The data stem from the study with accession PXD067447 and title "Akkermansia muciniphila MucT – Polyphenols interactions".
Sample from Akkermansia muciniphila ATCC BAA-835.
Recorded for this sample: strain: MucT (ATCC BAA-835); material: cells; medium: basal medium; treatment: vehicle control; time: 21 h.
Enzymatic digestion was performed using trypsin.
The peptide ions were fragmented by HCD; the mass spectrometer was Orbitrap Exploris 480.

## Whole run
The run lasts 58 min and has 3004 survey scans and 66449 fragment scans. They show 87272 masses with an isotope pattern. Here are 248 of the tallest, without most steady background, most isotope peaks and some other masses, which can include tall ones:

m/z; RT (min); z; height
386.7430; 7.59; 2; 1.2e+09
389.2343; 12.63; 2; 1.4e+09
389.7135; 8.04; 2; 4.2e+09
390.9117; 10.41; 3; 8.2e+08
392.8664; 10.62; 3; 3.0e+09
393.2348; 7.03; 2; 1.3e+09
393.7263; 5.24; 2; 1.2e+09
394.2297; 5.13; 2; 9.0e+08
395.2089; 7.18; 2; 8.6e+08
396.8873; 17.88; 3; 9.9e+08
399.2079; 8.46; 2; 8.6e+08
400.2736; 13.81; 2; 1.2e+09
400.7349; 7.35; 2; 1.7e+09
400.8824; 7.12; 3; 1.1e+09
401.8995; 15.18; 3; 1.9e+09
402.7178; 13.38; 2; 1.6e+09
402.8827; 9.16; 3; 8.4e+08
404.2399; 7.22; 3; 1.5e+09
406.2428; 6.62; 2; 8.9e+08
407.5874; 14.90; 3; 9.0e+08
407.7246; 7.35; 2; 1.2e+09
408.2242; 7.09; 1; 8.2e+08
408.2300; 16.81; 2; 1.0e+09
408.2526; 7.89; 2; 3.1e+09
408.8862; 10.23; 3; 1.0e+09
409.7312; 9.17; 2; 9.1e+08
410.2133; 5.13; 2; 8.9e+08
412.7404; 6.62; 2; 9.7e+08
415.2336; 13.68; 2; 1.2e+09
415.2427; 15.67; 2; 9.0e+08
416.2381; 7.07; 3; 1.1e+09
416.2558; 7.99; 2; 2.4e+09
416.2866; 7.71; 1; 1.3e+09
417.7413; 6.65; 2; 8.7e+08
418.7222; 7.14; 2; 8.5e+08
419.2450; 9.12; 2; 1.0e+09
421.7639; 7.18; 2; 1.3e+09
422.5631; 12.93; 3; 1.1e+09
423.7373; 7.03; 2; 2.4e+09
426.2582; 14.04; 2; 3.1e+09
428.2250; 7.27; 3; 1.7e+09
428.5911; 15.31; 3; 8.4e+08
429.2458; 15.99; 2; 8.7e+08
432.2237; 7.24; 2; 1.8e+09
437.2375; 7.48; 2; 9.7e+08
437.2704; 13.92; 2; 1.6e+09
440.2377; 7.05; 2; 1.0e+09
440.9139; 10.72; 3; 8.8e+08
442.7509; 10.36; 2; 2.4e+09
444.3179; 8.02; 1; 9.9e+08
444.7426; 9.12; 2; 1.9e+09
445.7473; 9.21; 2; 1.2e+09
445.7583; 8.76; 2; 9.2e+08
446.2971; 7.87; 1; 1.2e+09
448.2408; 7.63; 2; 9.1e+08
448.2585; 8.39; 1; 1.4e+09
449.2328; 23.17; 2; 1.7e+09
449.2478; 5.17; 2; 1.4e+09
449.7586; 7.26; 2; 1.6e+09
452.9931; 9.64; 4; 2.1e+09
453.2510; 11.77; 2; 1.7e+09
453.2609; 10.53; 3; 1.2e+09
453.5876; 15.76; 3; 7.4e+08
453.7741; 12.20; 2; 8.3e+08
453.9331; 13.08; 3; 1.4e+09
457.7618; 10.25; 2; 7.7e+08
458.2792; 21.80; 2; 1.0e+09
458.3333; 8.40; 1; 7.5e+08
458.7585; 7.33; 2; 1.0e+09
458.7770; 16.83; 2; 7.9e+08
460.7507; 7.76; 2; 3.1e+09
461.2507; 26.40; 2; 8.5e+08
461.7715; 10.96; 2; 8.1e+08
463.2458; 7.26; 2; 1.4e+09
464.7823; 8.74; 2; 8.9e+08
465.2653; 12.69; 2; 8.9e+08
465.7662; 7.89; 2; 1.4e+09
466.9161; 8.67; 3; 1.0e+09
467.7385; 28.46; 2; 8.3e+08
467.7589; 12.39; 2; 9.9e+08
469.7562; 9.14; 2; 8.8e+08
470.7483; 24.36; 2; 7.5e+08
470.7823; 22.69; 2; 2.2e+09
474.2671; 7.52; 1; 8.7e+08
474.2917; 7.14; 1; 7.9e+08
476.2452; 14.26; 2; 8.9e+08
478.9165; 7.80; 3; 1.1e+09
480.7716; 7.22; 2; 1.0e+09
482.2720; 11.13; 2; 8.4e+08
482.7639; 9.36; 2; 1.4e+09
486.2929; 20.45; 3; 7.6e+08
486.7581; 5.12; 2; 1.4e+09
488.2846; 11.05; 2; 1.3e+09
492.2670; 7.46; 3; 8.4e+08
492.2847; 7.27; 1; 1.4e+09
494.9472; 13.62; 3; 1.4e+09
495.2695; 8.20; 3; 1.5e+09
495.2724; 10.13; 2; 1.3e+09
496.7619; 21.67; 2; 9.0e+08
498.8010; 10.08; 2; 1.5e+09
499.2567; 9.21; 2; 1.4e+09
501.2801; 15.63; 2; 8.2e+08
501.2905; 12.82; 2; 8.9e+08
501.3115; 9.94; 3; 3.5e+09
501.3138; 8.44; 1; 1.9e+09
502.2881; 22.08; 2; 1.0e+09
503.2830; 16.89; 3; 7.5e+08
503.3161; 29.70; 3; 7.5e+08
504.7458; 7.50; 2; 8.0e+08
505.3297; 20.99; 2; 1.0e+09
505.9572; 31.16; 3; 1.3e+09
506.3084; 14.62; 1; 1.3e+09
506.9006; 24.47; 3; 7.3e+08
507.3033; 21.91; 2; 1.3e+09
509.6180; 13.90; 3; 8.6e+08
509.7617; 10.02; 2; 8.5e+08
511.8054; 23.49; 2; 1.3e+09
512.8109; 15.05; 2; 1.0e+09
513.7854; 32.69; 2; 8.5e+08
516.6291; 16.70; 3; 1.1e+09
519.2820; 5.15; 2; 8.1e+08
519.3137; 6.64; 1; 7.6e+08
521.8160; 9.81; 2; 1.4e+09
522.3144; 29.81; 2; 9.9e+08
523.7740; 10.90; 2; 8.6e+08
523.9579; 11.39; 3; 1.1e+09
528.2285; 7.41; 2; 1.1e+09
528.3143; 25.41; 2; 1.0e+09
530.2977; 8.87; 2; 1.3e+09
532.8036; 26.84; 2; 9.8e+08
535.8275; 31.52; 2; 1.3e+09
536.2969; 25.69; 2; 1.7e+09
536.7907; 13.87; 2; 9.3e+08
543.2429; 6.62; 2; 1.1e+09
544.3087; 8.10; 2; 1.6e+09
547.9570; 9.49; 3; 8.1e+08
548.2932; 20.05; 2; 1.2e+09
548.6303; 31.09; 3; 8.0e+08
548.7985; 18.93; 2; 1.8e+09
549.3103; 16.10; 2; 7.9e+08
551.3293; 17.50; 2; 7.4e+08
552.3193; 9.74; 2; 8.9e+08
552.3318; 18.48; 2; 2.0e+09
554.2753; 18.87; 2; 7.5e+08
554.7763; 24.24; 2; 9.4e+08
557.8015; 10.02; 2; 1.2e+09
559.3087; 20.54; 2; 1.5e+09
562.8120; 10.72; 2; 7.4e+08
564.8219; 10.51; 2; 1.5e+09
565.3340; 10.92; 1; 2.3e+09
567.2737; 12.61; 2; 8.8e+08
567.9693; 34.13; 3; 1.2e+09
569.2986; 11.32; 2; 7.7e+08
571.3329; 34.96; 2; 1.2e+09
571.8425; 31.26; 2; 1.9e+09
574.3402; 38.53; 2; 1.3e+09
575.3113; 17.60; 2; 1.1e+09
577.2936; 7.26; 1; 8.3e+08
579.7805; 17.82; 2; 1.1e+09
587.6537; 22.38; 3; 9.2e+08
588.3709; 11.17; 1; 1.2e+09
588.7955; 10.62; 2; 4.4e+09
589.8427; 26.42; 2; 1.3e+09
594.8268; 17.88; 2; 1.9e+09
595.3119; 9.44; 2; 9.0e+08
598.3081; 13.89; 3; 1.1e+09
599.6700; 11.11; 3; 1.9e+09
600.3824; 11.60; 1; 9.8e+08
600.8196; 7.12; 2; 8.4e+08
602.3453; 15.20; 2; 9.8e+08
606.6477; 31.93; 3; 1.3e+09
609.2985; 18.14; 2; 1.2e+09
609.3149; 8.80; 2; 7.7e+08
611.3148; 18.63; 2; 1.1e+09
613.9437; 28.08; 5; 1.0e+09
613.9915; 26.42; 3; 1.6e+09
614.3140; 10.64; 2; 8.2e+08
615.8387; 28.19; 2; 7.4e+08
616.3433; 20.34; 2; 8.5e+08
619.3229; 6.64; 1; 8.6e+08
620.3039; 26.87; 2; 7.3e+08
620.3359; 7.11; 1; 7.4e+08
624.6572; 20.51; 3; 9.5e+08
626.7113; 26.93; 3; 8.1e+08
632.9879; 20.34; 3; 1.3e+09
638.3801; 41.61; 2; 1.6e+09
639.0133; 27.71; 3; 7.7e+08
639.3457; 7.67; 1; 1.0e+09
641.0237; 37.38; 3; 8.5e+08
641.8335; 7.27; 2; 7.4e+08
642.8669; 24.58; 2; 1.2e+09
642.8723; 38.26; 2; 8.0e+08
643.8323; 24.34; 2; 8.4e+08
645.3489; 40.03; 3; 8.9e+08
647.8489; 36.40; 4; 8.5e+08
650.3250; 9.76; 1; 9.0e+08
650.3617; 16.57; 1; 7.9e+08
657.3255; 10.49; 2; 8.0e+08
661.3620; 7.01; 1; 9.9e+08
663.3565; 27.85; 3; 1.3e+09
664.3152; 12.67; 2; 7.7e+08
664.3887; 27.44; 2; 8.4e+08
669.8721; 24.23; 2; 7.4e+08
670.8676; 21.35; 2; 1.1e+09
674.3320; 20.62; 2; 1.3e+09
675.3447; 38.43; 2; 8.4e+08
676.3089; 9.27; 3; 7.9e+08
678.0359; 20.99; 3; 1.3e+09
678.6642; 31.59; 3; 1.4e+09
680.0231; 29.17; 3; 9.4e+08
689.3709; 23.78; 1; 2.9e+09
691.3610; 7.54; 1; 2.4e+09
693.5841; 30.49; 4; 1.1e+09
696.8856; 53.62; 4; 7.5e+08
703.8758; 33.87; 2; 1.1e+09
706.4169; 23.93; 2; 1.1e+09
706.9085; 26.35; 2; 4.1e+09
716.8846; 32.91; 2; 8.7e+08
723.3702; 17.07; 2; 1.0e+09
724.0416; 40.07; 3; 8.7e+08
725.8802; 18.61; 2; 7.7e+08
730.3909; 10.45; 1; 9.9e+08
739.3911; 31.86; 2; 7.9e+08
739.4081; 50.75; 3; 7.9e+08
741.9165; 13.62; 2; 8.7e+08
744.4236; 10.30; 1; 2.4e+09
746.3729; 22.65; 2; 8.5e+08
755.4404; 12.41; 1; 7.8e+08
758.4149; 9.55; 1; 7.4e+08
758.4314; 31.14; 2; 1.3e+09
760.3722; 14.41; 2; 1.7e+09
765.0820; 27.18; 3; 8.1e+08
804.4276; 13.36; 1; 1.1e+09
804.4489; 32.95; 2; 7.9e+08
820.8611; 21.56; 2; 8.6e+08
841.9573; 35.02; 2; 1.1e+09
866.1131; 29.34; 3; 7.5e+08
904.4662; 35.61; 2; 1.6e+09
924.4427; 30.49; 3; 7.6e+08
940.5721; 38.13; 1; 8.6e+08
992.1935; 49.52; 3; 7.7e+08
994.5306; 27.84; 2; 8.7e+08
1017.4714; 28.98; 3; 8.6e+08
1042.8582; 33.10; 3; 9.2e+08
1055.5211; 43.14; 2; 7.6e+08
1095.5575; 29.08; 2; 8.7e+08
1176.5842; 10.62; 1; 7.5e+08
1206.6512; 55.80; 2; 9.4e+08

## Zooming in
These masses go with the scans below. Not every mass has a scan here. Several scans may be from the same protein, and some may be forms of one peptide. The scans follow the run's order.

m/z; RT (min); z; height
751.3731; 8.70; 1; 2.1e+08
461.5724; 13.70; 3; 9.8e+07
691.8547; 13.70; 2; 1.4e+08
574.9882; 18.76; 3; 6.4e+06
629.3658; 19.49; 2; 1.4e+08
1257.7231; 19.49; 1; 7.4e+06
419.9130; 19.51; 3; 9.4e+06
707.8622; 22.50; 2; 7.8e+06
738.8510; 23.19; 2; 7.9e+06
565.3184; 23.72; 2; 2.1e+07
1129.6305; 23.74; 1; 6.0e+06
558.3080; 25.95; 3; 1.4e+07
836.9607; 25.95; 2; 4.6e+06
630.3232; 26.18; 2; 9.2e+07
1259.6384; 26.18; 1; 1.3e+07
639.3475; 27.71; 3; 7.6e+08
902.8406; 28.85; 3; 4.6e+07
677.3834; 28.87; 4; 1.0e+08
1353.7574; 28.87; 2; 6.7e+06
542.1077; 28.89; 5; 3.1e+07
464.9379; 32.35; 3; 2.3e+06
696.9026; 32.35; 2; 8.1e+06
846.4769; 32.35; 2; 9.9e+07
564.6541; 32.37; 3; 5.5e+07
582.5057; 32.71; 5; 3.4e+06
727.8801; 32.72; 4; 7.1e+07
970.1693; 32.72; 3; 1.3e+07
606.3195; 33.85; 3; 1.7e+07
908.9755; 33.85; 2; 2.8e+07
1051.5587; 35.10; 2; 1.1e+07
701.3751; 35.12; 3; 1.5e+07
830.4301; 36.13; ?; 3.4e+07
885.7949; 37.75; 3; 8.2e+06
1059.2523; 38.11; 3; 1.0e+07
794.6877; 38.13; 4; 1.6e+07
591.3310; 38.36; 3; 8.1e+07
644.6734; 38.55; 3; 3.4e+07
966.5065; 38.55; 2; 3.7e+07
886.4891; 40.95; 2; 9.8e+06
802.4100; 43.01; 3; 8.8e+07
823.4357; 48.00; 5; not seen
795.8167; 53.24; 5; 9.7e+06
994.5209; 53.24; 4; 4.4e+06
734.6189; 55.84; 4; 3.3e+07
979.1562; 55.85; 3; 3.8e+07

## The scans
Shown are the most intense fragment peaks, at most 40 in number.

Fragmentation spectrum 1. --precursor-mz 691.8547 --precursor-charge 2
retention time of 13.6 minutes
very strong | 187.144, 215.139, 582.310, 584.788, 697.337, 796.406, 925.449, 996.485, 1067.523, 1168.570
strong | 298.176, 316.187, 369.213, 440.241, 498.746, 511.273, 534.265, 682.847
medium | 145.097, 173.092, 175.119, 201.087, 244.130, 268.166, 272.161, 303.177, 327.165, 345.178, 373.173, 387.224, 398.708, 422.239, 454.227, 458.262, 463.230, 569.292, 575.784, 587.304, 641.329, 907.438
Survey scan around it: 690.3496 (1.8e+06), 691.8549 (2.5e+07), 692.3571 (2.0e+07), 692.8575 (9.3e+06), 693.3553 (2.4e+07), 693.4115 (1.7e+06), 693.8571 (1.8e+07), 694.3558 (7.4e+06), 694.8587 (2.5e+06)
First choice: TLTAAEVDAAHQR 99%
Source protein: Phenylalanine--tRNA ligase beta subunit (pheT, B2UP38)
Peak identities: 175.119: y1 | 303.177: y2 | 511.273: y4 | 582.310: y5 | 697.337: y6 | 796.406: y7 | 398.708: y7++ | 925.449: y8 | 463.230: y8++ | 996.485: y9 | 498.746: y9++ | 1067.523: y10 | 534.265: y10++ | 1168.570: y11 | 584.788: y11++ | 641.329: y12++ | 215.139: b2 | 316.187: b3 | 387.224: b4 | 458.262: b5 | 587.304: b6 | 907.438: y8-H2O | 454.227: y8-H2O++ | 575.784: y11-H2O++ | 298.176: b3-H2O | 369.213: b4-H2O | 569.292: b6-H2O | 187.144: a2 | 682.847: precursor-H2O++ | 145.097: int. TA-CO | 173.092: int. TA | 201.087: int. AE | 244.130: int. TAA | 373.173: int. TAAE

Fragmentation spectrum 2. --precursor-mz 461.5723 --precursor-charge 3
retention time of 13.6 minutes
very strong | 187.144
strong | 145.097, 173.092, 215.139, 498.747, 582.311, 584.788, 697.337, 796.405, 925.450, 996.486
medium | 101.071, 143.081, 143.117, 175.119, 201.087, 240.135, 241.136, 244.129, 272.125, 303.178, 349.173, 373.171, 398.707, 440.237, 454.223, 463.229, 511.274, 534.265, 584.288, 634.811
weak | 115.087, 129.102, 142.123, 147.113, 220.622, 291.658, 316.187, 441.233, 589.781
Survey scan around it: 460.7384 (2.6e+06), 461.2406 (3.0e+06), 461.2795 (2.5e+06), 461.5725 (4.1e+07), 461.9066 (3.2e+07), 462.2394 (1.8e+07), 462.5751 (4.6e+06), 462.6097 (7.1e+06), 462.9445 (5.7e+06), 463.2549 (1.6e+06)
Same neutral mass as scan 1, in a different charge state and at about the same time. The peaks in common include scan 1's y7, y7++, y8, y8++, y9, y9++, y10++ and y11++.
First choice: TLTAAEVDAAHQR 99%
Source protein: Phenylalanine--tRNA ligase beta subunit (pheT, B2UP38)
Peak identities: 175.119: y1 | 303.178: y2 | 440.237: y3 | 220.622: y3++ | 511.274: y4 | 582.311: y5 | 291.658: y5++ | 697.337: y6 | 349.173: y6++ | 796.405: y7 | 398.707: y7++ | 925.450: y8 | 463.229: y8++ | 996.486: y9 | 498.747: y9++ | 534.265: y10++ | 584.788: y11++ | 215.139: b2 | 316.187: b3 | 454.223: y8-H2O++ | 187.144: a2 | 115.087: int. AA-CO | 143.081: int. AA | 145.097: int. TA-CO | 173.092: int. TA | 201.087: int. AE | 244.129: int. TAA | 272.125: int. AAE | 373.171: int. TAAE | 101.071: immonium Q

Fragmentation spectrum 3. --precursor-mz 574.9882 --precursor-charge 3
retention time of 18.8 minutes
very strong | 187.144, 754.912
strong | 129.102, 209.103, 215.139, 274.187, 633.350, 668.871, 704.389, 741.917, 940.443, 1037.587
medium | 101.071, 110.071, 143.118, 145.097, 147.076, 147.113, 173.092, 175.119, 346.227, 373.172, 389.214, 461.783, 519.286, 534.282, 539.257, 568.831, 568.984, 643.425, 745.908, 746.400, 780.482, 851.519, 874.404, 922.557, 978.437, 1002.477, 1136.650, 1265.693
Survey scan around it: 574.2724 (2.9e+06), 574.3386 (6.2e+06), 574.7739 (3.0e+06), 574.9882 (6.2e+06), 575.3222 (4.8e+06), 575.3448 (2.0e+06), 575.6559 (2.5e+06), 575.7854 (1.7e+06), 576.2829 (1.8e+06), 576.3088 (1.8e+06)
Relative to scan 2, the neutral mass is about 340.25 Da heavier. Shared peaks include scan 2's b2. Moved by the same mass, divided by the ion's charge: scan 2's y2 to 643.425 (y5 here), y3 to 780.482 (y6 here), y4 to 851.519 (y7 here), y5 to 922.557 (y8 here), y5++ to 461.783 (y8++ here).
First choice: TLTAAEVDAAHQRVLK 99%
Source protein: Phenylalanine--tRNA ligase beta subunit (pheT, B2UP38)
Peak identities: 147.113: y1 | 643.425: y5 | 780.482: y6 | 851.519: y7 | 922.557: y8 | 461.783: y8++ | 1037.587: y9 | 1136.650: y10 | 568.831: y10++ | 1265.693: y11 | 633.350: y11++ | 668.871: y12++ | 704.389: y13++ | 754.912: y14++ | 215.139: b2 | 129.102: y1-H2O | 745.908: y14-H2O++ | 746.400: y14-NH3++ | 187.144: a2 | 568.984: precursor-H2O+++ | 145.097: int. TA-CO | 173.092: int. TA | 209.103: int. AH | 373.172: int. TAAE | 101.071: immonium Q | 110.071: immonium H

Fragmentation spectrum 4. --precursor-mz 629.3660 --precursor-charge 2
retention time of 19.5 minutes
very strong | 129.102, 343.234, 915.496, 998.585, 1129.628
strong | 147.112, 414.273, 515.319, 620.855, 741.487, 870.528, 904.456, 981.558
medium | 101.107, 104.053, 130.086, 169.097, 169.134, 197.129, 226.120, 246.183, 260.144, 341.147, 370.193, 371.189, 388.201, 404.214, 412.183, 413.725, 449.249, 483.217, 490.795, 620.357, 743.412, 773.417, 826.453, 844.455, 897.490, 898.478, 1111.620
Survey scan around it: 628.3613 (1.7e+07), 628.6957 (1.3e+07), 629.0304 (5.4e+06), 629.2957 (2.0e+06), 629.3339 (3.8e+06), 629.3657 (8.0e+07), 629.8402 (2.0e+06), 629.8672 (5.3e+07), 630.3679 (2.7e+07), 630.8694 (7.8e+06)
First choice: KMQEILTAPVK 99%
Source protein: Phenylalanine--tRNA ligase beta subunit (pheT, B2UP38)
Peak identities: 147.112: y1 | 246.183: y2 | 343.234: y3 | 414.273: y4 | 515.319: y5 | 741.487: y7 | 870.528: y8 | 998.585: y9 | 1129.628: y10 | 260.144: b2 | 388.201: b3 | 743.412: b6 | 844.455: b7 | 915.496: b8 | 1111.620: b10 | 129.102: y1-H2O | 130.086: y1-NH3 | 981.558: y9-NH3 | 490.795: y9-H2O++ | 370.193: b3-H2O | 826.453: b7-H2O | 413.725: b7-H2O++ | 897.490: b8-H2O | 898.478: b8-NH3 | 449.249: b8-H2O++ | 101.107: a1 | 620.357: precursor-H2O++ | 620.855: precursor-NH3++ | 169.097: int. AP | 169.134: int. PV-CO | 197.129: int. PV | 104.053: immonium M

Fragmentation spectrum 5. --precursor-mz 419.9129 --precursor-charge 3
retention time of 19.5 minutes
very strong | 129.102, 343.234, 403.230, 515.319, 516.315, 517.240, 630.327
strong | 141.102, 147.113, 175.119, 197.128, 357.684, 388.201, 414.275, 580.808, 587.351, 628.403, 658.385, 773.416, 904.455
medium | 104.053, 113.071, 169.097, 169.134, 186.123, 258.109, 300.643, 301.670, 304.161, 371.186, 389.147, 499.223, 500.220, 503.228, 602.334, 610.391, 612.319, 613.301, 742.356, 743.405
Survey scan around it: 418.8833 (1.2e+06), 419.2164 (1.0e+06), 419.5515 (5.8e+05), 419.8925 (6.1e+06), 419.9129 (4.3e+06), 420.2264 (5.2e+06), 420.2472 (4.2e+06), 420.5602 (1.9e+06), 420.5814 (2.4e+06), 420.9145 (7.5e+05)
Same neutral mass as scan 4, at another charge and at about the same time. Shared peaks include scan 4's b3, b6, y1, y3, y4 and y5.
First choice: KMQEILTAPVK 99%
Source protein: Phenylalanine--tRNA ligase beta subunit (pheT, B2UP38)
Peak identities: 147.113: y1 | 343.234: y3 | 414.275: y4 | 515.319: y5 | 628.403: y6 | 388.201: b3 | 517.240: b4 | 630.327: b5 | 743.405: b6 | 129.102: y1-H2O | 610.391: y6-H2O | 500.220: b4-NH3 | 612.319: b5-H2O | 613.301: b5-NH3 | 602.334: a5 | 141.102: int. AP-CO | 169.097: int. AP | 169.134: int. PV-CO | 197.128: int. PV | 258.109: int. QE | 389.147: int. MQE | 104.053: immonium M

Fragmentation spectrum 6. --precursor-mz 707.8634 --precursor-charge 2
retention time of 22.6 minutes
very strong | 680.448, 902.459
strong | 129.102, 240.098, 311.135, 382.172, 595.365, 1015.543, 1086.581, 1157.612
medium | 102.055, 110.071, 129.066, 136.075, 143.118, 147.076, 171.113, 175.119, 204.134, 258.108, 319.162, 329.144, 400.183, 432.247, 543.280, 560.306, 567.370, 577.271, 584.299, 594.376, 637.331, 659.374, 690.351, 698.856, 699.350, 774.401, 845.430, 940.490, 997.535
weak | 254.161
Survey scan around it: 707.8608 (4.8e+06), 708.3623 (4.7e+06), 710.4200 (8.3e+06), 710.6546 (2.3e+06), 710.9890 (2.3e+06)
First choice: EQAALGADVQLDGK 99%
Source protein: Phenylalanine--tRNA ligase beta subunit (pheT, B2UP38)
Peak identities: 204.134: y2 | 319.162: y3 | 432.247: y4 | 560.306: y5 | 659.374: y6 | 774.401: y7 | 845.430: y8 | 902.459: y9 | 1015.543: y10 | 1086.581: y11 | 1157.612: y12 | 258.108: b2 | 329.144: b3 | 400.183: b4 | 129.102: y1-H2O | 543.280: y5-NH3 | 997.535: y10-H2O | 240.098: b2-H2O | 311.135: b3-H2O | 382.172: b4-H2O | 102.055: a1 | 698.856: precursor-H2O++ | 699.350: precursor-NH3++ | 129.066: int. GA | 143.118: int. LG-CO | 171.113: int. LG

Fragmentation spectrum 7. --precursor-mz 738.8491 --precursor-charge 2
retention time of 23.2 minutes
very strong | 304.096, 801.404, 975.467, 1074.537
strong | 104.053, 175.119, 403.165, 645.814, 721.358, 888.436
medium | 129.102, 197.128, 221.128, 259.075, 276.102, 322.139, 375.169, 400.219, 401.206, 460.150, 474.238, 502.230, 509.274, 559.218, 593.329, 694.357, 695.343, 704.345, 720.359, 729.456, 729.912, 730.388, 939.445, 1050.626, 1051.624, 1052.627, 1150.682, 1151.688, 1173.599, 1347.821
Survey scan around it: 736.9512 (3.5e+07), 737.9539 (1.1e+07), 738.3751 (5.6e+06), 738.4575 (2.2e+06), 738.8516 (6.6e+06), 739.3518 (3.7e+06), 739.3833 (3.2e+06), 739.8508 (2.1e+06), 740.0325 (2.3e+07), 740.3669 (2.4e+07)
First choice: DGMVVSSPAAMNAAR 99%
Source protein: Uncharacterized protein (Amuc_0353, B2UMY6)
Peak identities: 175.119: y1 | 704.345: y7 | 801.404: y8 | 401.206: y8++ | 888.436: y9 | 975.467: y10 | 1074.537: y11 | 1173.599: y12 | 304.096: b3 | 403.165: b4 | 502.230: b5 | 276.102: a3 | 375.169: a4 | 474.238: a5 | 104.053: immonium M

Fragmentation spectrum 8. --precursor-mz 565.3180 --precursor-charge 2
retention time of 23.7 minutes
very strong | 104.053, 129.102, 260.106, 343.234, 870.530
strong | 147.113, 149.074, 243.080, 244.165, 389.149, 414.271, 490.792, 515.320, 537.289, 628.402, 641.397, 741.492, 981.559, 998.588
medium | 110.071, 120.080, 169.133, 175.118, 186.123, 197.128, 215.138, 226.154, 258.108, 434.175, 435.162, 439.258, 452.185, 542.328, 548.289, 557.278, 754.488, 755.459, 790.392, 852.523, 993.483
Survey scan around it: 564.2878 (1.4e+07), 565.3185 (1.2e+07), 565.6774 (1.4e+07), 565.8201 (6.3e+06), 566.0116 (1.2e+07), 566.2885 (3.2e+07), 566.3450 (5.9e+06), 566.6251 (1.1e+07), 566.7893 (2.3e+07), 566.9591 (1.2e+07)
Relative to scan 5, the neutral mass is about 128.10 Da lighter. Shared peaks include scan 5's y1, y3, y4, y5 and y6. Moved by the same mass: that scan's b3 to 260.106 (b2 here), b4 to 389.149 (b3 here).
First choice: MQEILTAPVK 98%
Source protein: Phenylalanine--tRNA ligase beta subunit (pheT, B2UP38)
Peak identities: 147.113: y1 | 343.234: y3 | 414.271: y4 | 515.320: y5 | 628.402: y6 | 741.492: y7 | 870.530: y8 | 998.588: y9 | 260.106: b2 | 389.149: b3 | 129.102: y1-H2O | 852.523: y8-H2O | 981.559: y9-NH3 | 490.792: y9-H2O++ | 243.080: b2-NH3 | 169.133: int. PV-CO | 197.128: int. PV | 215.138: int. LT | 258.108: int. QE | 104.053: immonium M

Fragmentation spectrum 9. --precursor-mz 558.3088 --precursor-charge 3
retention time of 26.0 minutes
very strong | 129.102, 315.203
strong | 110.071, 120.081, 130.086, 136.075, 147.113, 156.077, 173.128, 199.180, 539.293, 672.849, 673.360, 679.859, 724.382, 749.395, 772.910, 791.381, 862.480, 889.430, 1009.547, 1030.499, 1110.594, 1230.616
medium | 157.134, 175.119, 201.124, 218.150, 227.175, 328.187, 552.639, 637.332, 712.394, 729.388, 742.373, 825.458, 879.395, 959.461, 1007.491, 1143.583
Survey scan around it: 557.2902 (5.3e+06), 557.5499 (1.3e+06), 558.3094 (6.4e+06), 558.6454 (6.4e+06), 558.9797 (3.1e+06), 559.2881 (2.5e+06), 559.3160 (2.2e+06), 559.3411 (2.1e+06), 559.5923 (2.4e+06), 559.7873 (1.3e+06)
First choice: KSIAYTFLYRDPAK 99%
Source protein: Phenylalanine--tRNA ligase beta subunit (pheT, B2UP38)
Peak identities: 147.113: y1 | 218.150: y2 | 315.203: y3 | 749.395: y6 | 862.480: y7 | 1009.547: y8 | 1110.594: y9 | 637.332: y10++ | 672.849: y11++ | 729.388: y12++ | 772.910: y13++ | 679.859: b11++ | 129.102: y1-H2O | 130.086: y1-NH3 | 201.124: y2-NH3 | 120.081: immonium F | 136.075: immonium Y

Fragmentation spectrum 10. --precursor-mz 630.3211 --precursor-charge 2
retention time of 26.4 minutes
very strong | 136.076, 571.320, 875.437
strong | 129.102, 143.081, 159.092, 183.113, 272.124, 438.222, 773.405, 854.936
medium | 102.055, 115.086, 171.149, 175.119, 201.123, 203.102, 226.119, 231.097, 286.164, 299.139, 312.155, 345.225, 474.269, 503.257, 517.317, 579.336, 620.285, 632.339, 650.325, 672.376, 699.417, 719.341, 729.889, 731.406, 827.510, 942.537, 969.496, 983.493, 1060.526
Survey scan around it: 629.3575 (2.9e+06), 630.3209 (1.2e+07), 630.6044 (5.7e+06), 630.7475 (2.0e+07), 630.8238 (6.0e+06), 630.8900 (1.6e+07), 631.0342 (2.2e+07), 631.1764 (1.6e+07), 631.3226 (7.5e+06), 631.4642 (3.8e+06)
First choice: AAELPQFPGSSR 99%
Source protein: Phenylalanine--tRNA ligase beta subunit (pheT, B2UP38)
Peak identities: 175.119: y1 | 503.257: y5 | 650.325: y6 | 875.437: y8 | 438.222: y8++ | 143.081: b2 | 272.124: b3 | 115.086: a2 | 102.055: immonium E

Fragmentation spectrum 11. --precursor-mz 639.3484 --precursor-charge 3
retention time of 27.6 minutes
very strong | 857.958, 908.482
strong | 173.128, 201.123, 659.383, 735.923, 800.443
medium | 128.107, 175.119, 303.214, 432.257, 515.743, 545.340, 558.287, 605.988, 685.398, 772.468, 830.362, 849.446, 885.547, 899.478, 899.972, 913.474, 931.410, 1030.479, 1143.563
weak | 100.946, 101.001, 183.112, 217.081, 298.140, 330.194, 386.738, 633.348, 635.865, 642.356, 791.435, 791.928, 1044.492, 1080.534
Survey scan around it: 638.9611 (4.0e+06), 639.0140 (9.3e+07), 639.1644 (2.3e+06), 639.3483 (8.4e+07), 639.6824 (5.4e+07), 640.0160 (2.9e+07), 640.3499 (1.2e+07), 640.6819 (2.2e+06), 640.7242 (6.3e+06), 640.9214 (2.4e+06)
First choice: no reliable match

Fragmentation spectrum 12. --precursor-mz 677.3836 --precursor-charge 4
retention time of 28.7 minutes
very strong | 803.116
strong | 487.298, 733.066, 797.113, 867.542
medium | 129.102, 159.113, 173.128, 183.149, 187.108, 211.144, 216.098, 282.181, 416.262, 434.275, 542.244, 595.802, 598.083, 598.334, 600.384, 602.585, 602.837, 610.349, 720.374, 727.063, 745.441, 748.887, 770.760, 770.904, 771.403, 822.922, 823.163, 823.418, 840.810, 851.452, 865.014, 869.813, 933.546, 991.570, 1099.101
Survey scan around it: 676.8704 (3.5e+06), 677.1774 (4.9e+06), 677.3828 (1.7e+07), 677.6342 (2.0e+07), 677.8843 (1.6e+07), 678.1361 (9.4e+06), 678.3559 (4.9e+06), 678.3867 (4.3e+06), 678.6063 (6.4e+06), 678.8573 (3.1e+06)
First choice: VSLPLSEDHSVLRPAHTPGLIAAAVR 90%
Source protein: Phenylalanine--tRNA ligase beta subunit (pheT, B2UP38)
Peak identities: 416.262: y4 | 487.298: y5 | 600.384: y6 | 867.542: y9 | 434.275: y9++ | 865.014: y17++ | 933.546: y18++ | 1099.101: y21++ | 733.066: y21+++ | 770.760: y22+++ | 803.116: y23+++ | 602.585: y23++++ | 840.810: y24+++ | 869.813: y25+++ | 187.108: b2 | 282.181: b3-H2O | 823.418: b8-H2O | 159.113: a2 | 183.149: int. LP-CO | 211.144: int. LP | 542.244: int. PLSED | 602.837: y23++++ 13C

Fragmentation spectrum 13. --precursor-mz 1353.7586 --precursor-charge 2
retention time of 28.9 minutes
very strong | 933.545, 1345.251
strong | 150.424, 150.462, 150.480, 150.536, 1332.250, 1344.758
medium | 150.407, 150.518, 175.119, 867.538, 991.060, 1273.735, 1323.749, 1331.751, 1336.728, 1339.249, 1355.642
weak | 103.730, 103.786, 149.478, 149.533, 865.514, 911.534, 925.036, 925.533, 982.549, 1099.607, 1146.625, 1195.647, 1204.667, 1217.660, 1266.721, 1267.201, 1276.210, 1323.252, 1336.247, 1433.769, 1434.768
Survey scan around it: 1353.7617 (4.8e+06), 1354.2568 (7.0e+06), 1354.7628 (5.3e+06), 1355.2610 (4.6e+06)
First choice: VSLPLSEDHSVLRPAHTPGLIAAAVR 60%
Source protein: Phenylalanine--tRNA ligase beta subunit (pheT, B2UP38), if the peptide is right
Peak identities: 175.119: y1 | 867.538: y9 | 1273.735: y13 | 933.545: y18++ | 991.060: y19++ | 1433.769: b13 | 925.036: y18-NH3++ | 982.549: y19-NH3++ | 1146.625: y22-H2O++ | 1195.647: y23-NH3++ | 1344.758: precursor-H2O++ | 1345.251: precursor-NH3++ | 925.533: y18-NH3++ 13C | 1434.768: b13 13C

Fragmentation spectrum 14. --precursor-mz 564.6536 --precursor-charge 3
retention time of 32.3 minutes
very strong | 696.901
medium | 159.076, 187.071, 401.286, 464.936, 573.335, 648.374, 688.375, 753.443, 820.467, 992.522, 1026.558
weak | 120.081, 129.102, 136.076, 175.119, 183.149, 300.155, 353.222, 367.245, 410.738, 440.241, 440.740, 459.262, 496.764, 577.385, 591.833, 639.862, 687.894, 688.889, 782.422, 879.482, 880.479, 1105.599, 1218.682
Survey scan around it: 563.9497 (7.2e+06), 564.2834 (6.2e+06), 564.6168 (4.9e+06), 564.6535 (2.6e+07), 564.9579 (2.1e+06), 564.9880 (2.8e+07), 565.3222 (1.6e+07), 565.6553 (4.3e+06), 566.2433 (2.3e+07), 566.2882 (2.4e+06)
First choice: DALPLRPLQDGDLIR 99%
Source protein: Phenylalanine--tRNA ligase beta subunit (pheT, B2UP38)
Peak identities: 175.119: y1 | 401.286: y3 | 573.335: y5 | 1026.558: y9 | 591.833: y10++ | 648.374: y11++ | 696.901: y12++ | 464.936: y12+++ | 753.443: y13++ | 187.071: b2 | 300.155: b3 | 639.862: y11-NH3++ | 687.894: y12-H2O++ | 159.076: a2 | 367.245: int. PLR | 577.385: int. PLRPL

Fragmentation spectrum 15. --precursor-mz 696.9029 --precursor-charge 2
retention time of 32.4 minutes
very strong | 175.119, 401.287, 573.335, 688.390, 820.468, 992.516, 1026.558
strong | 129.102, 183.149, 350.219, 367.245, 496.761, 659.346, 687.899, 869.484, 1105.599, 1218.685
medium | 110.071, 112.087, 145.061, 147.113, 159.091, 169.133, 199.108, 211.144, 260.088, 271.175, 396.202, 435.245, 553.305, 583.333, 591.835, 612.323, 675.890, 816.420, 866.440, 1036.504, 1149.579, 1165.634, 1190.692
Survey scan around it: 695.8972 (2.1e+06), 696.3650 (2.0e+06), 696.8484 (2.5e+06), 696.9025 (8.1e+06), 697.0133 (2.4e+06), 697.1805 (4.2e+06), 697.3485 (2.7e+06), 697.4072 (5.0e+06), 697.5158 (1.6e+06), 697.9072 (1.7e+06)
Against scan 14, this peptide measures about 299.15 Da lighter. The two peak together, so the shorter may have broken off the longer in the ion source. Shared peaks include that scan's y1, y3, y5, y9 and y10++.
First choice: PLRPLQDGDLIR 99%
Source protein: Phenylalanine--tRNA ligase beta subunit (pheT, B2UP38)
Peak identities: 175.119: y1 | 401.287: y3 | 573.335: y5 | 816.420: y7 | 1026.558: y9 | 591.835: y10++ | 211.144: b2 | 367.245: b3 | 820.468: b7 | 992.516: b9 | 496.761: b9++ | 1105.599: b10 | 553.305: b10++ | 1218.685: b11 | 271.175: y2-NH3 | 1165.634: y10-NH3 | 350.219: b3-NH3 | 183.149: a2 | 1190.692: a11 | 687.899: precursor-H2O++ | 688.390: precursor-NH3++ | 112.087: immonium R-NH3

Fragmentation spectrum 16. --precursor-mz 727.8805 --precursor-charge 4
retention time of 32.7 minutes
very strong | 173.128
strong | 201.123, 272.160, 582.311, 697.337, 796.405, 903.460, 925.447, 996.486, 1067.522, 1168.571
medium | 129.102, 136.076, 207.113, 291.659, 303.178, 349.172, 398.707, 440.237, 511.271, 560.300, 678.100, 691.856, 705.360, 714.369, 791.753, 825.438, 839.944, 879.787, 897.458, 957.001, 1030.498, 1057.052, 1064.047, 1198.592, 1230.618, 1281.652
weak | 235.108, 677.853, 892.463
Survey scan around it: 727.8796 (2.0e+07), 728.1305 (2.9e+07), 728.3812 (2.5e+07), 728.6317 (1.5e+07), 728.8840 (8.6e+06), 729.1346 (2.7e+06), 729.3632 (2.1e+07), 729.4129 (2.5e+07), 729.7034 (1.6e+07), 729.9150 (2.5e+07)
Relative to scan 2, the neutral mass is about 1525.80 Da heavier. Shared peaks include scan 2's y5, y5++, y6, y6++, y7, y7++, y8 and y9.
First choice: SIAYTFLYRDPAKTLTAAEVDAAHQR 99%
Source protein: Phenylalanine--tRNA ligase beta subunit (pheT, B2UP38)
Peak identities: 303.178: y2 | 440.237: y3 | 511.271: y4 | 582.311: y5 | 291.659: y5++ | 697.337: y6 | 349.172: y6++ | 796.405: y7 | 398.707: y7++ | 925.447: y8 | 996.486: y9 | 1067.522: y10 | 1168.571: y11 | 1281.652: y12 | 691.856: y13++ | 839.944: y16++ | 560.300: y16+++ | 897.458: y17++ | 791.753: y21+++ | 825.438: y22+++ | 879.787: y23+++ | 903.460: y24+++ | 677.853: y24++++ | 201.123: b2 | 272.160: b3 | 1230.618: b10 | 1057.052: b19++ | 173.128: a2 | 207.113: int. AY-CO | 235.108: int. AY | 136.076: immonium Y | 678.100: y24++++ 13C

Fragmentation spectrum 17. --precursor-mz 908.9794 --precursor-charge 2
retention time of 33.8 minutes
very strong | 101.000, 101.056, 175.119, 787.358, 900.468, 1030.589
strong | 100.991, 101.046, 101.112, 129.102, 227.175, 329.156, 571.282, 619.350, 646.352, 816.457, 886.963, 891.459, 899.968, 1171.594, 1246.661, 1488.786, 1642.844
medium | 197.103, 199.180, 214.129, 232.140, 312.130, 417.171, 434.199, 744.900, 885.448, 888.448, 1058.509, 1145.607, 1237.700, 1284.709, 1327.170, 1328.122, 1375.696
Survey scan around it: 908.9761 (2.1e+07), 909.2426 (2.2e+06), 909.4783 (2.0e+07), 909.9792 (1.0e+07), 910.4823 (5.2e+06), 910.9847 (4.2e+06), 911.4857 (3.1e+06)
First choice: GRDIETDTLGILVSGDR 90%
Source protein: Phenylalanine--tRNA ligase beta subunit (pheT, B2UP38)
Peak identities: 175.119: y1 | 434.199: y4 | 646.352: y6 | 816.457: y8 | 1030.589: y10 | 1145.607: y11 | 1246.661: y12 | 1375.696: y13 | 1488.786: y14 | 744.900: y14++ | 214.129: b2 | 329.156: b3 | 571.282: b5 | 787.358: b7 | 1058.509: b10 | 1171.594: b11 | 417.171: y4-NH3 | 197.103: b2-NH3 | 312.130: b3-NH3 | 899.968: precursor-H2O++ | 199.180: int. IL-CO | 227.175: int. IL | 900.468: precursor-H2O++ 13C

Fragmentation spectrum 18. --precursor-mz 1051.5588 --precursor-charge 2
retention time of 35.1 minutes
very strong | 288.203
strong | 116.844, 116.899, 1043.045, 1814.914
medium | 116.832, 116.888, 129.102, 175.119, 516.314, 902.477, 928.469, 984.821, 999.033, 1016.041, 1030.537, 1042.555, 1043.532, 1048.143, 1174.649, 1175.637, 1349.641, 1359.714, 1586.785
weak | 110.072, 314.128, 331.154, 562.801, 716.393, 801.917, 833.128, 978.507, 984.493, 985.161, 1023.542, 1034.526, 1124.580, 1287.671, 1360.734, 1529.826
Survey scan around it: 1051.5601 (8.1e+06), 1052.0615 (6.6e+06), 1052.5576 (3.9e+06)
First choice: C[+71.0371]RELGLGQPVYVAELDLR 75%
Source protein: Phenylalanine--tRNA ligase beta subunit (pheT, B2UP38), if the peptide is right
Peak identities: 175.119: y1 | 288.203: y2 | 516.314: y4 | 716.393: y6 | 978.507: y8 | 1174.649: y10 | 1359.714: y12 | 1529.826: y14 | 331.154: b2 | 928.469: b8 | 1124.580: b10 | 562.801: b10++ | 1287.671: b11 | 1586.785: b14 | 1814.914: b16 | 314.128: b2-NH3 | 1042.555: precursor-H2O++ | 1043.045: precursor-NH3++

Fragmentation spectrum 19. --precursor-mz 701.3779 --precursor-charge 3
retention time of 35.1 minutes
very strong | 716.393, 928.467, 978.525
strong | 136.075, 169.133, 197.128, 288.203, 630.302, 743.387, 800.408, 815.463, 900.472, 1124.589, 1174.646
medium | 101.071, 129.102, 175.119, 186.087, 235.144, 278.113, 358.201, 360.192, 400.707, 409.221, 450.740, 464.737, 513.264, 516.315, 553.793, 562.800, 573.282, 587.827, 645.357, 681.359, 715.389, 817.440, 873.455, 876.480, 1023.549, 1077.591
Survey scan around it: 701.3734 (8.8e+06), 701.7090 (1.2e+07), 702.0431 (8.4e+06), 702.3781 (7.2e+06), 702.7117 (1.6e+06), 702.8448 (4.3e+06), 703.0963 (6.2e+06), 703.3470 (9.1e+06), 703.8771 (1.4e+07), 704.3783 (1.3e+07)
First choice: C[+71.0371]RELGLGQPVYVAELDLR 70%
Source protein: Phenylalanine--tRNA ligase beta subunit (pheT, B2UP38), if the peptide is right
Peak identities: 175.119: y1 | 288.203: y2 | 516.315: y4 | 645.357: y5 | 716.393: y6 | 815.463: y7 | 978.525: y8 | 1077.591: y9 | 1174.646: y10 | 587.827: y10++ | 573.282: b4 | 630.302: b5 | 743.387: b6 | 800.408: b7 | 400.707: b7++ | 928.467: b8 | 464.737: b8++ | 513.264: b9++ | 1124.589: b10 | 562.800: b10++ | 553.793: b10-H2O++ | 715.389: a6 | 900.472: a8 | 169.133: int. PV-CO | 186.087: int. GQ | 197.128: int. PV | 360.192: int. PVY | 101.071: immonium Q | 136.075: immonium Y

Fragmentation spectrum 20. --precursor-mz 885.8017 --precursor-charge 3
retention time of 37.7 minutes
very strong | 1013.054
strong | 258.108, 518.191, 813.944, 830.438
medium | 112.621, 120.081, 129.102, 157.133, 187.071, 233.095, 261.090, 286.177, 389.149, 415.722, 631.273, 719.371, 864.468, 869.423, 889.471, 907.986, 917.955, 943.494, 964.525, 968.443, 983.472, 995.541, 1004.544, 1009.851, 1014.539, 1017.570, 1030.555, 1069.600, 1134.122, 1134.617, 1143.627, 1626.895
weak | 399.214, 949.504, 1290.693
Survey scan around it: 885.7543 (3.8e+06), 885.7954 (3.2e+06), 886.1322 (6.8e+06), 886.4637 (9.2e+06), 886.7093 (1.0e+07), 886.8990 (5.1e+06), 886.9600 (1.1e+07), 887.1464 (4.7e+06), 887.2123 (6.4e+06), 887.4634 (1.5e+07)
First choice: DAAMELPLSTPNADIVKAVESAREK 90%
Source protein: Phenylalanine--tRNA ligase beta subunit (pheT, B2UP38)
Peak identities: 719.371: y6 | 889.471: y8 | 1017.570: y9 | 1626.895: y15 | 813.944: y15++ | 864.468: y16++ | 907.986: y17++ | 964.525: y18++ | 1013.054: y19++ | 1069.600: y20++ | 1134.122: y21++ | 187.071: b2 | 258.108: b3 | 389.149: b4 | 518.191: b5 | 631.273: b6 | 129.102: y1-H2O | 1004.544: y19-NH3++ | 233.095: int. ME-CO | 261.090: int. ME | 1134.617: y21++ 13C

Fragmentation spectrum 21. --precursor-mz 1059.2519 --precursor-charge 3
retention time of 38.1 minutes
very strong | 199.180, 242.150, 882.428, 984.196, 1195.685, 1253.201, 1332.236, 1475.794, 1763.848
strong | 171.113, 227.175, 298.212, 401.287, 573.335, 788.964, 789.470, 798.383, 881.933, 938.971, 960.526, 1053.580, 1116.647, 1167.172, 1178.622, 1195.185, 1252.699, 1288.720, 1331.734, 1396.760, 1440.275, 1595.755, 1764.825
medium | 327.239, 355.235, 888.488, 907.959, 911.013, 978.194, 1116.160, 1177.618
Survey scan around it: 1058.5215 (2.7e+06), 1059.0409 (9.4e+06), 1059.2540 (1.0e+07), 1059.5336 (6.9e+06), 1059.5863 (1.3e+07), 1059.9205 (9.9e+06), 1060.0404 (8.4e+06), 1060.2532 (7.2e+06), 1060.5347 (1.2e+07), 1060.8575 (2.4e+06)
First choice: LIASESADGTIAQVKDALPLRPLQDGDLIR 90%
Source protein: Phenylalanine--tRNA ligase beta subunit (pheT, B2UP38)
Peak identities: 401.287: y3 | 573.335: y5 | 788.964: y14++ | 1195.185: y22++ | 1252.699: y23++ | 1331.734: y25++ | 227.175: b2 | 298.212: b3 | 199.180: a2 | 1053.580: precursor-NH3+++ | 789.470: y14++ 13C | 1195.685: y22++ 13C

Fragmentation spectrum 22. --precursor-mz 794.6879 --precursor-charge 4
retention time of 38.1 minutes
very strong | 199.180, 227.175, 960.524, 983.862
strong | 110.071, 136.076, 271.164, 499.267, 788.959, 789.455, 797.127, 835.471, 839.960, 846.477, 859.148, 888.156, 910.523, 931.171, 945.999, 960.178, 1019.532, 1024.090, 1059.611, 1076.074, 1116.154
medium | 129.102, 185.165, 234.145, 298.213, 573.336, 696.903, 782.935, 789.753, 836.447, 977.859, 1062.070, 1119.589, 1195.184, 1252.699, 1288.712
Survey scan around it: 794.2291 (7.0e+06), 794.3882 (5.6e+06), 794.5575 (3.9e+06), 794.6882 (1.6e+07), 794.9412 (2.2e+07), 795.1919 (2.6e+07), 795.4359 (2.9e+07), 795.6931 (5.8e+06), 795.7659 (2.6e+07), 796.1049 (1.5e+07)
The same neutral mass as scan 21, at another charge and at about the same time. Recurring here: that scan's b2, b3, y5, y14++, y22++ and y23++.
First choice: LIASESADGTIAQVKDALPLRPLQDGDLIR 99%
Source protein: Phenylalanine--tRNA ligase beta subunit (pheT, B2UP38)
Peak identities: 573.336: y5 | 696.903: y12++ | 788.959: y14++ | 846.477: y15++ | 910.523: y16++ | 1024.090: y18++ | 1059.611: y19++ | 1116.154: y20++ | 1195.184: y22++ | 797.127: y22+++ | 1252.699: y23++ | 835.471: y23+++ | 859.148: y24+++ | 888.156: y25+++ | 931.171: y26+++ | 960.178: y27+++ | 983.862: y28+++ | 227.175: b2 | 298.213: b3 | 199.180: a2 | 789.455: y14++ 13C

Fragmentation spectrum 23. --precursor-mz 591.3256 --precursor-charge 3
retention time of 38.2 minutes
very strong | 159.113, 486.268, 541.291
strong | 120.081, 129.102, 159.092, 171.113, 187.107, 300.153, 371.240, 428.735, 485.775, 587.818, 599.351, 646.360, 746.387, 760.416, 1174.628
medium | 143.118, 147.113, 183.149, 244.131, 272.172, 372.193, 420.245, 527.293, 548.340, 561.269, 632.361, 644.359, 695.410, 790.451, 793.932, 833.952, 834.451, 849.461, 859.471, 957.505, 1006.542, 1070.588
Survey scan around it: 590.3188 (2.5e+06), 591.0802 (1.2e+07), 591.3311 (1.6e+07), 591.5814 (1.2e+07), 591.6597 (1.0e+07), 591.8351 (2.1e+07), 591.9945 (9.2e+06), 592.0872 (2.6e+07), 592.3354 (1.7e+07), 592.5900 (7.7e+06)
First choice: ELGLGQPVYVAELDLR 60%
Source protein: Phenylalanine--tRNA ligase beta subunit (pheT, B2UP38), if the peptide is right
Peak identities: 1174.628: y10 | 587.818: y10++ | 300.153: b3 | 957.505: b9
Looks chimeric with: LRSDRDLPQPILDFFKTATK (4+), giving 147.113: y1 | 420.245: y4 | 548.340: y5 | 695.410: y6 | 1070.588: y9

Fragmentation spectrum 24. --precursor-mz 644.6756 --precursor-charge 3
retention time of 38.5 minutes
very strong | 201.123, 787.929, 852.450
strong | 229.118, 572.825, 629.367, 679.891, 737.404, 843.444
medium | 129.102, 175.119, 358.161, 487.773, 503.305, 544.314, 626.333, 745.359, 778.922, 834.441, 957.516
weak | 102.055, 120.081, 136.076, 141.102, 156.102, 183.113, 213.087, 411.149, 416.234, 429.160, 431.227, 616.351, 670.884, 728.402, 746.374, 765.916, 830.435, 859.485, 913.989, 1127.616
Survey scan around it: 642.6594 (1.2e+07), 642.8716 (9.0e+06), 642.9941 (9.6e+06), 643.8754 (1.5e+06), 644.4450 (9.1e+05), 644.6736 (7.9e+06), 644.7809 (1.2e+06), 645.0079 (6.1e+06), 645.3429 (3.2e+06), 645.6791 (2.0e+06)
First choice: DIETDTLGILVSGDRTAR 99%
Source protein: Phenylalanine--tRNA ligase beta subunit (pheT, B2UP38)
Peak identities: 175.119: y1 | 503.305: y4 | 431.227: y8++ | 487.773: y9++ | 544.314: y10++ | 572.825: y11++ | 629.367: y12++ | 679.891: y13++ | 737.404: y14++ | 787.929: y15++ | 852.450: y16++ | 229.118: b2 | 358.161: b3 | 745.359: y7-NH3 | 843.444: y8-H2O | 957.516: y9-NH3 | 1127.616: y11-NH3 | 670.884: y13-H2O++ | 728.402: y14-H2O++ | 778.922: y15-H2O++ | 201.123: a2 | 102.055: immonium E

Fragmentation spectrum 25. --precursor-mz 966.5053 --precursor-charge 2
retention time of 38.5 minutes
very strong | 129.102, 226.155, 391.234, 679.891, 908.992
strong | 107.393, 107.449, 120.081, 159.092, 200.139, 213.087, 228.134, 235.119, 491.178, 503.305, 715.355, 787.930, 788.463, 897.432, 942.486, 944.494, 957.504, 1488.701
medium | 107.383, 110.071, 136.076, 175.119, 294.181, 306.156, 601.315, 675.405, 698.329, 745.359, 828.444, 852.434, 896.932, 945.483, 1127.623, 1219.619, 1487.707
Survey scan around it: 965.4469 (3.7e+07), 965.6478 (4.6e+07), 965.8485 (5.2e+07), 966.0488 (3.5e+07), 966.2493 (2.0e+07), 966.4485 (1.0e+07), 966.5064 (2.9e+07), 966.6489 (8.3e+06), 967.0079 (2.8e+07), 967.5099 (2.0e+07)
Same neutral mass as scan 24, at another charge and at about the same time. Shared peaks include that scan's y1, y4, y13++ and y15++.
First choice: DIETDTLGILVSGDRTAR 90%
Source protein: Phenylalanine--tRNA ligase beta subunit (pheT, B2UP38)
Peak identities: 175.119: y1 | 503.305: y4 | 679.891: y13++ | 787.930: y15++ | 908.992: y17++ | 745.359: y7-NH3 | 1127.623: y11-NH3 | 957.504: precursor-H2O++

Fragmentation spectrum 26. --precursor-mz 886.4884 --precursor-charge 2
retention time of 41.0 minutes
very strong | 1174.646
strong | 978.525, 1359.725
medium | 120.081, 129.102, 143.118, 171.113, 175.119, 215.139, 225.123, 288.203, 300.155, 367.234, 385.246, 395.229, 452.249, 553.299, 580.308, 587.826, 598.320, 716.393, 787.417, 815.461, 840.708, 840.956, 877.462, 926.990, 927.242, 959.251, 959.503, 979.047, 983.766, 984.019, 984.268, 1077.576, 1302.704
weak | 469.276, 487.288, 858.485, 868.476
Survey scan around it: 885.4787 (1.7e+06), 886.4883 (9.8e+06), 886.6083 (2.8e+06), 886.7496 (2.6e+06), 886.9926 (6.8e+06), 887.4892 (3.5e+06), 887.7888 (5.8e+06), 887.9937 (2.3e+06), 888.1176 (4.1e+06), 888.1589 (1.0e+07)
First choice: ELGLGQPVYVAELDLR 99%
Source protein: Phenylalanine--tRNA ligase beta subunit (pheT, B2UP38)
Peak identities: 175.119: y1 | 288.203: y2 | 716.393: y6 | 815.461: y7 | 978.525: y8 | 1174.646: y10 | 587.826: y10++ | 1302.704: y11 | 1359.725: y12 | 300.155: b3 | 598.320: b6 | 225.123: b2-H2O | 395.229: b4-H2O | 452.249: b5-H2O | 580.308: b6-H2O | 215.139: a2 | 143.118: int. LG-CO | 171.113: int. LG

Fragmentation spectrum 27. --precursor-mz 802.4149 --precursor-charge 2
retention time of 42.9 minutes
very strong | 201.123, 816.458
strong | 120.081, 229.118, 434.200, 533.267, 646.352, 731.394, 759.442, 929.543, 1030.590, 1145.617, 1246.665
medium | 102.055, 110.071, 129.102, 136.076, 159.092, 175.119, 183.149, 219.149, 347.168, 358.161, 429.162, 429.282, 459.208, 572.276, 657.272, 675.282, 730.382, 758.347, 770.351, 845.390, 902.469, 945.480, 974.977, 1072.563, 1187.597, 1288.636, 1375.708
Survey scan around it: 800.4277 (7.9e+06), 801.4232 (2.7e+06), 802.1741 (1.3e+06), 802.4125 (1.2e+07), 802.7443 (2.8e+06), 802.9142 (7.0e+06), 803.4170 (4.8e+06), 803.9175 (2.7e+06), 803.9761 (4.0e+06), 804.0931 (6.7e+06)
Compared with scan 17, the neutral mass is about 213.13 Da lighter. Shared peaks include scan 17's y1, y4, y6, y8, y10, y11, y12 and y13. Moved by the same mass: scan 17's b5 to 358.161 (b3 here), b10 to 845.390 (b8 here).
First choice: DIETDTLGILVSGDR 99%
Source protein: Phenylalanine--tRNA ligase beta subunit (pheT, B2UP38)
Peak identities: 175.119: y1 | 347.168: y3 | 434.200: y4 | 533.267: y5 | 646.352: y6 | 759.442: y7 | 816.458: y8 | 929.543: y9 | 1030.590: y10 | 1145.617: y11 | 1246.665: y12 | 1375.708: y13 | 229.118: b2 | 358.161: b3 | 459.208: b4 | 675.282: b6 | 845.390: b8 | 657.272: b6-H2O | 770.351: b7-H2O | 201.123: a2 | 102.055: immonium E
Looks chimeric with: FVPITMEWLTDGEDTGLAPGKK (3+), giving 429.282: y4 | 1072.563: y11 | 1187.597: y12 | 1288.636: y13

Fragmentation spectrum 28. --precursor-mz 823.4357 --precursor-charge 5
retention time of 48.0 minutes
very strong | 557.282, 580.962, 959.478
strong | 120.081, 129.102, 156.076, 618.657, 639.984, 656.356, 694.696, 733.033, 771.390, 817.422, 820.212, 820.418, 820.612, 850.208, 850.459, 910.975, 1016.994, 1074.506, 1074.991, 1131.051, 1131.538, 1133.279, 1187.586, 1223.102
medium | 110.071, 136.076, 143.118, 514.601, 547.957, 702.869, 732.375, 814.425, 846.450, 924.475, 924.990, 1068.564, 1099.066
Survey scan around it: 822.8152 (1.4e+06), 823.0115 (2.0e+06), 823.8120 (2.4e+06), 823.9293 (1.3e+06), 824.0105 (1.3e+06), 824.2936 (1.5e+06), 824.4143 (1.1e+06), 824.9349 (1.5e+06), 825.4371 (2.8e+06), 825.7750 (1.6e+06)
First choice: no confident match

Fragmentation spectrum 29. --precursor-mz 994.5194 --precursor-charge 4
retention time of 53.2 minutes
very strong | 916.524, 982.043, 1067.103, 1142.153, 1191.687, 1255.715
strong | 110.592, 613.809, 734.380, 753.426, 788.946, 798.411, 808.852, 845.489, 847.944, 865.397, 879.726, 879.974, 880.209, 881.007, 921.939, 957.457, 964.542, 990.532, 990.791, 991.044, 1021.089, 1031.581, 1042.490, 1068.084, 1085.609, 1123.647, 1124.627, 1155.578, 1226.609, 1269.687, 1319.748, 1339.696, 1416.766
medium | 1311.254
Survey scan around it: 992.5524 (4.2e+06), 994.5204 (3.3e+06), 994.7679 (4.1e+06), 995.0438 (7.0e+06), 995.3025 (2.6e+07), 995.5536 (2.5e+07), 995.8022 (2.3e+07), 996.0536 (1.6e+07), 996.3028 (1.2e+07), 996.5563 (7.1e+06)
First choice: SWADPRPEQASFEDLLAVMAALAPGHRFTLTPARPR 90%
Source protein: Phenylalanine--tRNA ligase beta subunit (pheT, B2UP38)
Peak identities: 753.426: y13++ | 788.946: y14++ | 845.489: y15++ | 881.007: y16++ | 916.524: y17++ | 982.043: y18++ | 1031.581: y19++ | 1067.103: y20++ | 1123.647: y21++ | 808.852: b14++ | 865.397: b15++ | 921.939: b16++ | 957.457: b17++ | 1226.609: b23-H2O++

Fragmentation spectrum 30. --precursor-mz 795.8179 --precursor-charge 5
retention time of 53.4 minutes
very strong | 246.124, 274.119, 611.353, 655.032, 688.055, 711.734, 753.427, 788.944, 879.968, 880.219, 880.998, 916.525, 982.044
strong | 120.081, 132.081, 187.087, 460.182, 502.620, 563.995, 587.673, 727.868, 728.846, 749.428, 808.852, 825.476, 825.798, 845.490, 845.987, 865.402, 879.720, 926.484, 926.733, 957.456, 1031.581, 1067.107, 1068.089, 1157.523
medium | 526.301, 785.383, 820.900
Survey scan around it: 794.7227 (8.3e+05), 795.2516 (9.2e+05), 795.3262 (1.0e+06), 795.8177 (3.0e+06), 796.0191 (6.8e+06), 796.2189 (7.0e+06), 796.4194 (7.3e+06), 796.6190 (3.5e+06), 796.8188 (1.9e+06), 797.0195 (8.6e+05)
The same neutral mass as scan 29, in a different charge state and at about the same time. Shared peaks include scan 29's y13++, y14++, y15++, y16++, y17++, y18++, y19++ and y20++.
First choice: SWADPRPEQASFEDLLAVMAALAPGHRFTLTPARPR 90%
Source protein: Phenylalanine--tRNA ligase beta subunit (pheT, B2UP38)
Peak identities: 753.427: y13++ | 502.620: y13+++ | 788.944: y14++ | 526.301: y14+++ | 845.490: y15++ | 563.995: y15+++ | 880.998: y16++ | 587.673: y16+++ | 916.525: y17++ | 611.353: y17+++ | 982.044: y18++ | 655.032: y18+++ | 1031.581: y19++ | 688.055: y19+++ | 1067.107: y20++ | 711.734: y20+++ | 749.428: y21+++ | 274.119: b2 | 460.182: b4 | 808.852: b14++ | 865.402: b15++ | 957.456: b17++ | 246.124: a2 | 120.081: immonium F | 845.987: y15++ 13C

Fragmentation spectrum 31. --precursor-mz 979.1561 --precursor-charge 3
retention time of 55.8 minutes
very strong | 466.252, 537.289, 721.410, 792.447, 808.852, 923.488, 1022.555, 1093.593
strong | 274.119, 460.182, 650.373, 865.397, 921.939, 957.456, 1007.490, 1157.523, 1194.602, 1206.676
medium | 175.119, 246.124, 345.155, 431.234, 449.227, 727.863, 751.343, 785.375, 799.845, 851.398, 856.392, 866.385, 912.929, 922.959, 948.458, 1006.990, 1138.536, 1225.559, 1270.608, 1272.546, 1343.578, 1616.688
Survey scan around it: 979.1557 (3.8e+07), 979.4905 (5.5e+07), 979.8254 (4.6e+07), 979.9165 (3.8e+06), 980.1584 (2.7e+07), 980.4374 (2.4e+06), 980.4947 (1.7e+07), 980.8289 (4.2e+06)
Relative to scan 29, this peptide measures about 1039.60 Da lighter. Shared peaks include scan 29's b14++, b15++, b16++ and b17++.
First choice: SWADPRPEQASFEDLLAVMAALAPGHR 99%
Source protein: Phenylalanine--tRNA ligase beta subunit (pheT, B2UP38)
Peak identities: 175.119: y1 | 466.252: y4 | 537.289: y5 | 650.373: y6 | 721.410: y7 | 792.447: y8 | 923.488: y9 | 1022.555: y10 | 1093.593: y11 | 1206.676: y12 | 274.119: b2 | 345.155: b3 | 460.182: b4 | 1138.536: b10 | 1225.559: b11 | 751.343: b13++ | 1616.688: b14 | 808.852: b14++ | 865.397: b15++ | 921.939: b16++ | 957.456: b17++ | 1006.990: b18++ | 449.227: y4-NH3 | 799.845: b14-H2O++ | 856.392: b15-H2O++ | 912.929: b16-H2O++ | 948.458: b17-H2O++ | 246.124: a2 | 1007.490: b18++ 13C

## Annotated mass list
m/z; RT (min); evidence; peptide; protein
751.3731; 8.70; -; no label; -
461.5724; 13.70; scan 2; TLTAAEVDAAHQR; pheT
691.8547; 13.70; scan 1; TLTAAEVDAAHQR; pheT
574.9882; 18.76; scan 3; TLTAAEVDAAHQRVLK; pheT
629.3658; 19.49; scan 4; KMQEILTAPVK; pheT
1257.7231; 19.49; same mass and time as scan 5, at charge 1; KMQEILTAPVK; pheT
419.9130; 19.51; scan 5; KMQEILTAPVK; pheT
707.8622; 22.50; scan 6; EQAALGADVQLDGK; pheT
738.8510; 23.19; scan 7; DGMVVSSPAAMNAAR; Uncharacterized protein (B2UMY6)
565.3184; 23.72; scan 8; MQEILTAPVK; pheT
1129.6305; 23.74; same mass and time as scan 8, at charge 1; MQEILTAPVK; pheT
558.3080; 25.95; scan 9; KSIAYTFLYRDPAK; pheT
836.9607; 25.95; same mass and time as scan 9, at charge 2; KSIAYTFLYRDPAK; pheT
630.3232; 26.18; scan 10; AAELPQFPGSSR; pheT
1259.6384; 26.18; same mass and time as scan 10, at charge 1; AAELPQFPGSSR; pheT
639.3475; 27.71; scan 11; no label; -
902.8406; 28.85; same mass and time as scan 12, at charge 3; VSLPLSEDHSVLRPAHTPGLIAAAVR; pheT
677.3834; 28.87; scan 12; VSLPLSEDHSVLRPAHTPGLIAAAVR; pheT
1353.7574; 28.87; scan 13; VSLPLSEDHSVLRPAHTPGLIAAAVR (uncertain); pheT, if the peptide is right
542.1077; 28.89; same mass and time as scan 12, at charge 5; VSLPLSEDHSVLRPAHTPGLIAAAVR; pheT
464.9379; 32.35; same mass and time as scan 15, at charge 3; PLRPLQDGDLIR; pheT
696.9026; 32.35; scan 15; PLRPLQDGDLIR; pheT
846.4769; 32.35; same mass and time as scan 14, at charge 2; DALPLRPLQDGDLIR; pheT
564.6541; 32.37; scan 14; DALPLRPLQDGDLIR; pheT
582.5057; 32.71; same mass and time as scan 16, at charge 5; SIAYTFLYRDPAKTLTAAEVDAAHQR; pheT
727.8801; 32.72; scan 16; SIAYTFLYRDPAKTLTAAEVDAAHQR; pheT
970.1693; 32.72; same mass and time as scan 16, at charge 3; SIAYTFLYRDPAKTLTAAEVDAAHQR; pheT
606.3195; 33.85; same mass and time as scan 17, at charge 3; GRDIETDTLGILVSGDR; pheT
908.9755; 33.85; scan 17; GRDIETDTLGILVSGDR; pheT
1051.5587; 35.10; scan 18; C[+71.0371]RELGLGQPVYVAELDLR (uncertain); pheT, if the peptide is right
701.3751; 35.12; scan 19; C[+71.0371]RELGLGQPVYVAELDLR (uncertain); pheT, if the peptide is right
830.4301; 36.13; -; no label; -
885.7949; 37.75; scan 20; DAAMELPLSTPNADIVKAVESAREK; pheT
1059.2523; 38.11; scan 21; LIASESADGTIAQVKDALPLRPLQDGDLIR; pheT
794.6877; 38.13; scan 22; LIASESADGTIAQVKDALPLRPLQDGDLIR; pheT
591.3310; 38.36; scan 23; ELGLGQPVYVAELDLR (uncertain); pheT, if the peptide is right
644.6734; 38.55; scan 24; DIETDTLGILVSGDRTAR; pheT
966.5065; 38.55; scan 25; DIETDTLGILVSGDRTAR; pheT
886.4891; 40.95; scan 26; ELGLGQPVYVAELDLR; pheT
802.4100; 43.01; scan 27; DIETDTLGILVSGDR; pheT
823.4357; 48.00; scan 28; no label; -
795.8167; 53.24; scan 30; SWADPRPEQASFEDLLAVMAALAPGHRFTLTPARPR; pheT
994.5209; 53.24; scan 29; SWADPRPEQASFEDLLAVMAALAPGHRFTLTPARPR; pheT
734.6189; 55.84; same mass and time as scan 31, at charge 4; SWADPRPEQASFEDLLAVMAALAPGHR; pheT
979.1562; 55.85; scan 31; SWADPRPEQASFEDLLAVMAALAPGHR; pheT

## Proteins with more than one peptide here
- Scans 1, 2, 3, 4, 5, 6, 8, 9, 10, 12, 14, 15, 16, 17, 20, 21, 22, 24, 25, 26, 27, 29, 30 and 31: 19 peptides of Phenylalanine--tRNA ligase beta subunit (pheT, B2UP38). These scans cover residues 546-601, 627-696, 711-774 and 798-827 of its 839 residues. Scans 13, 18, 19 and 23 may belong here too.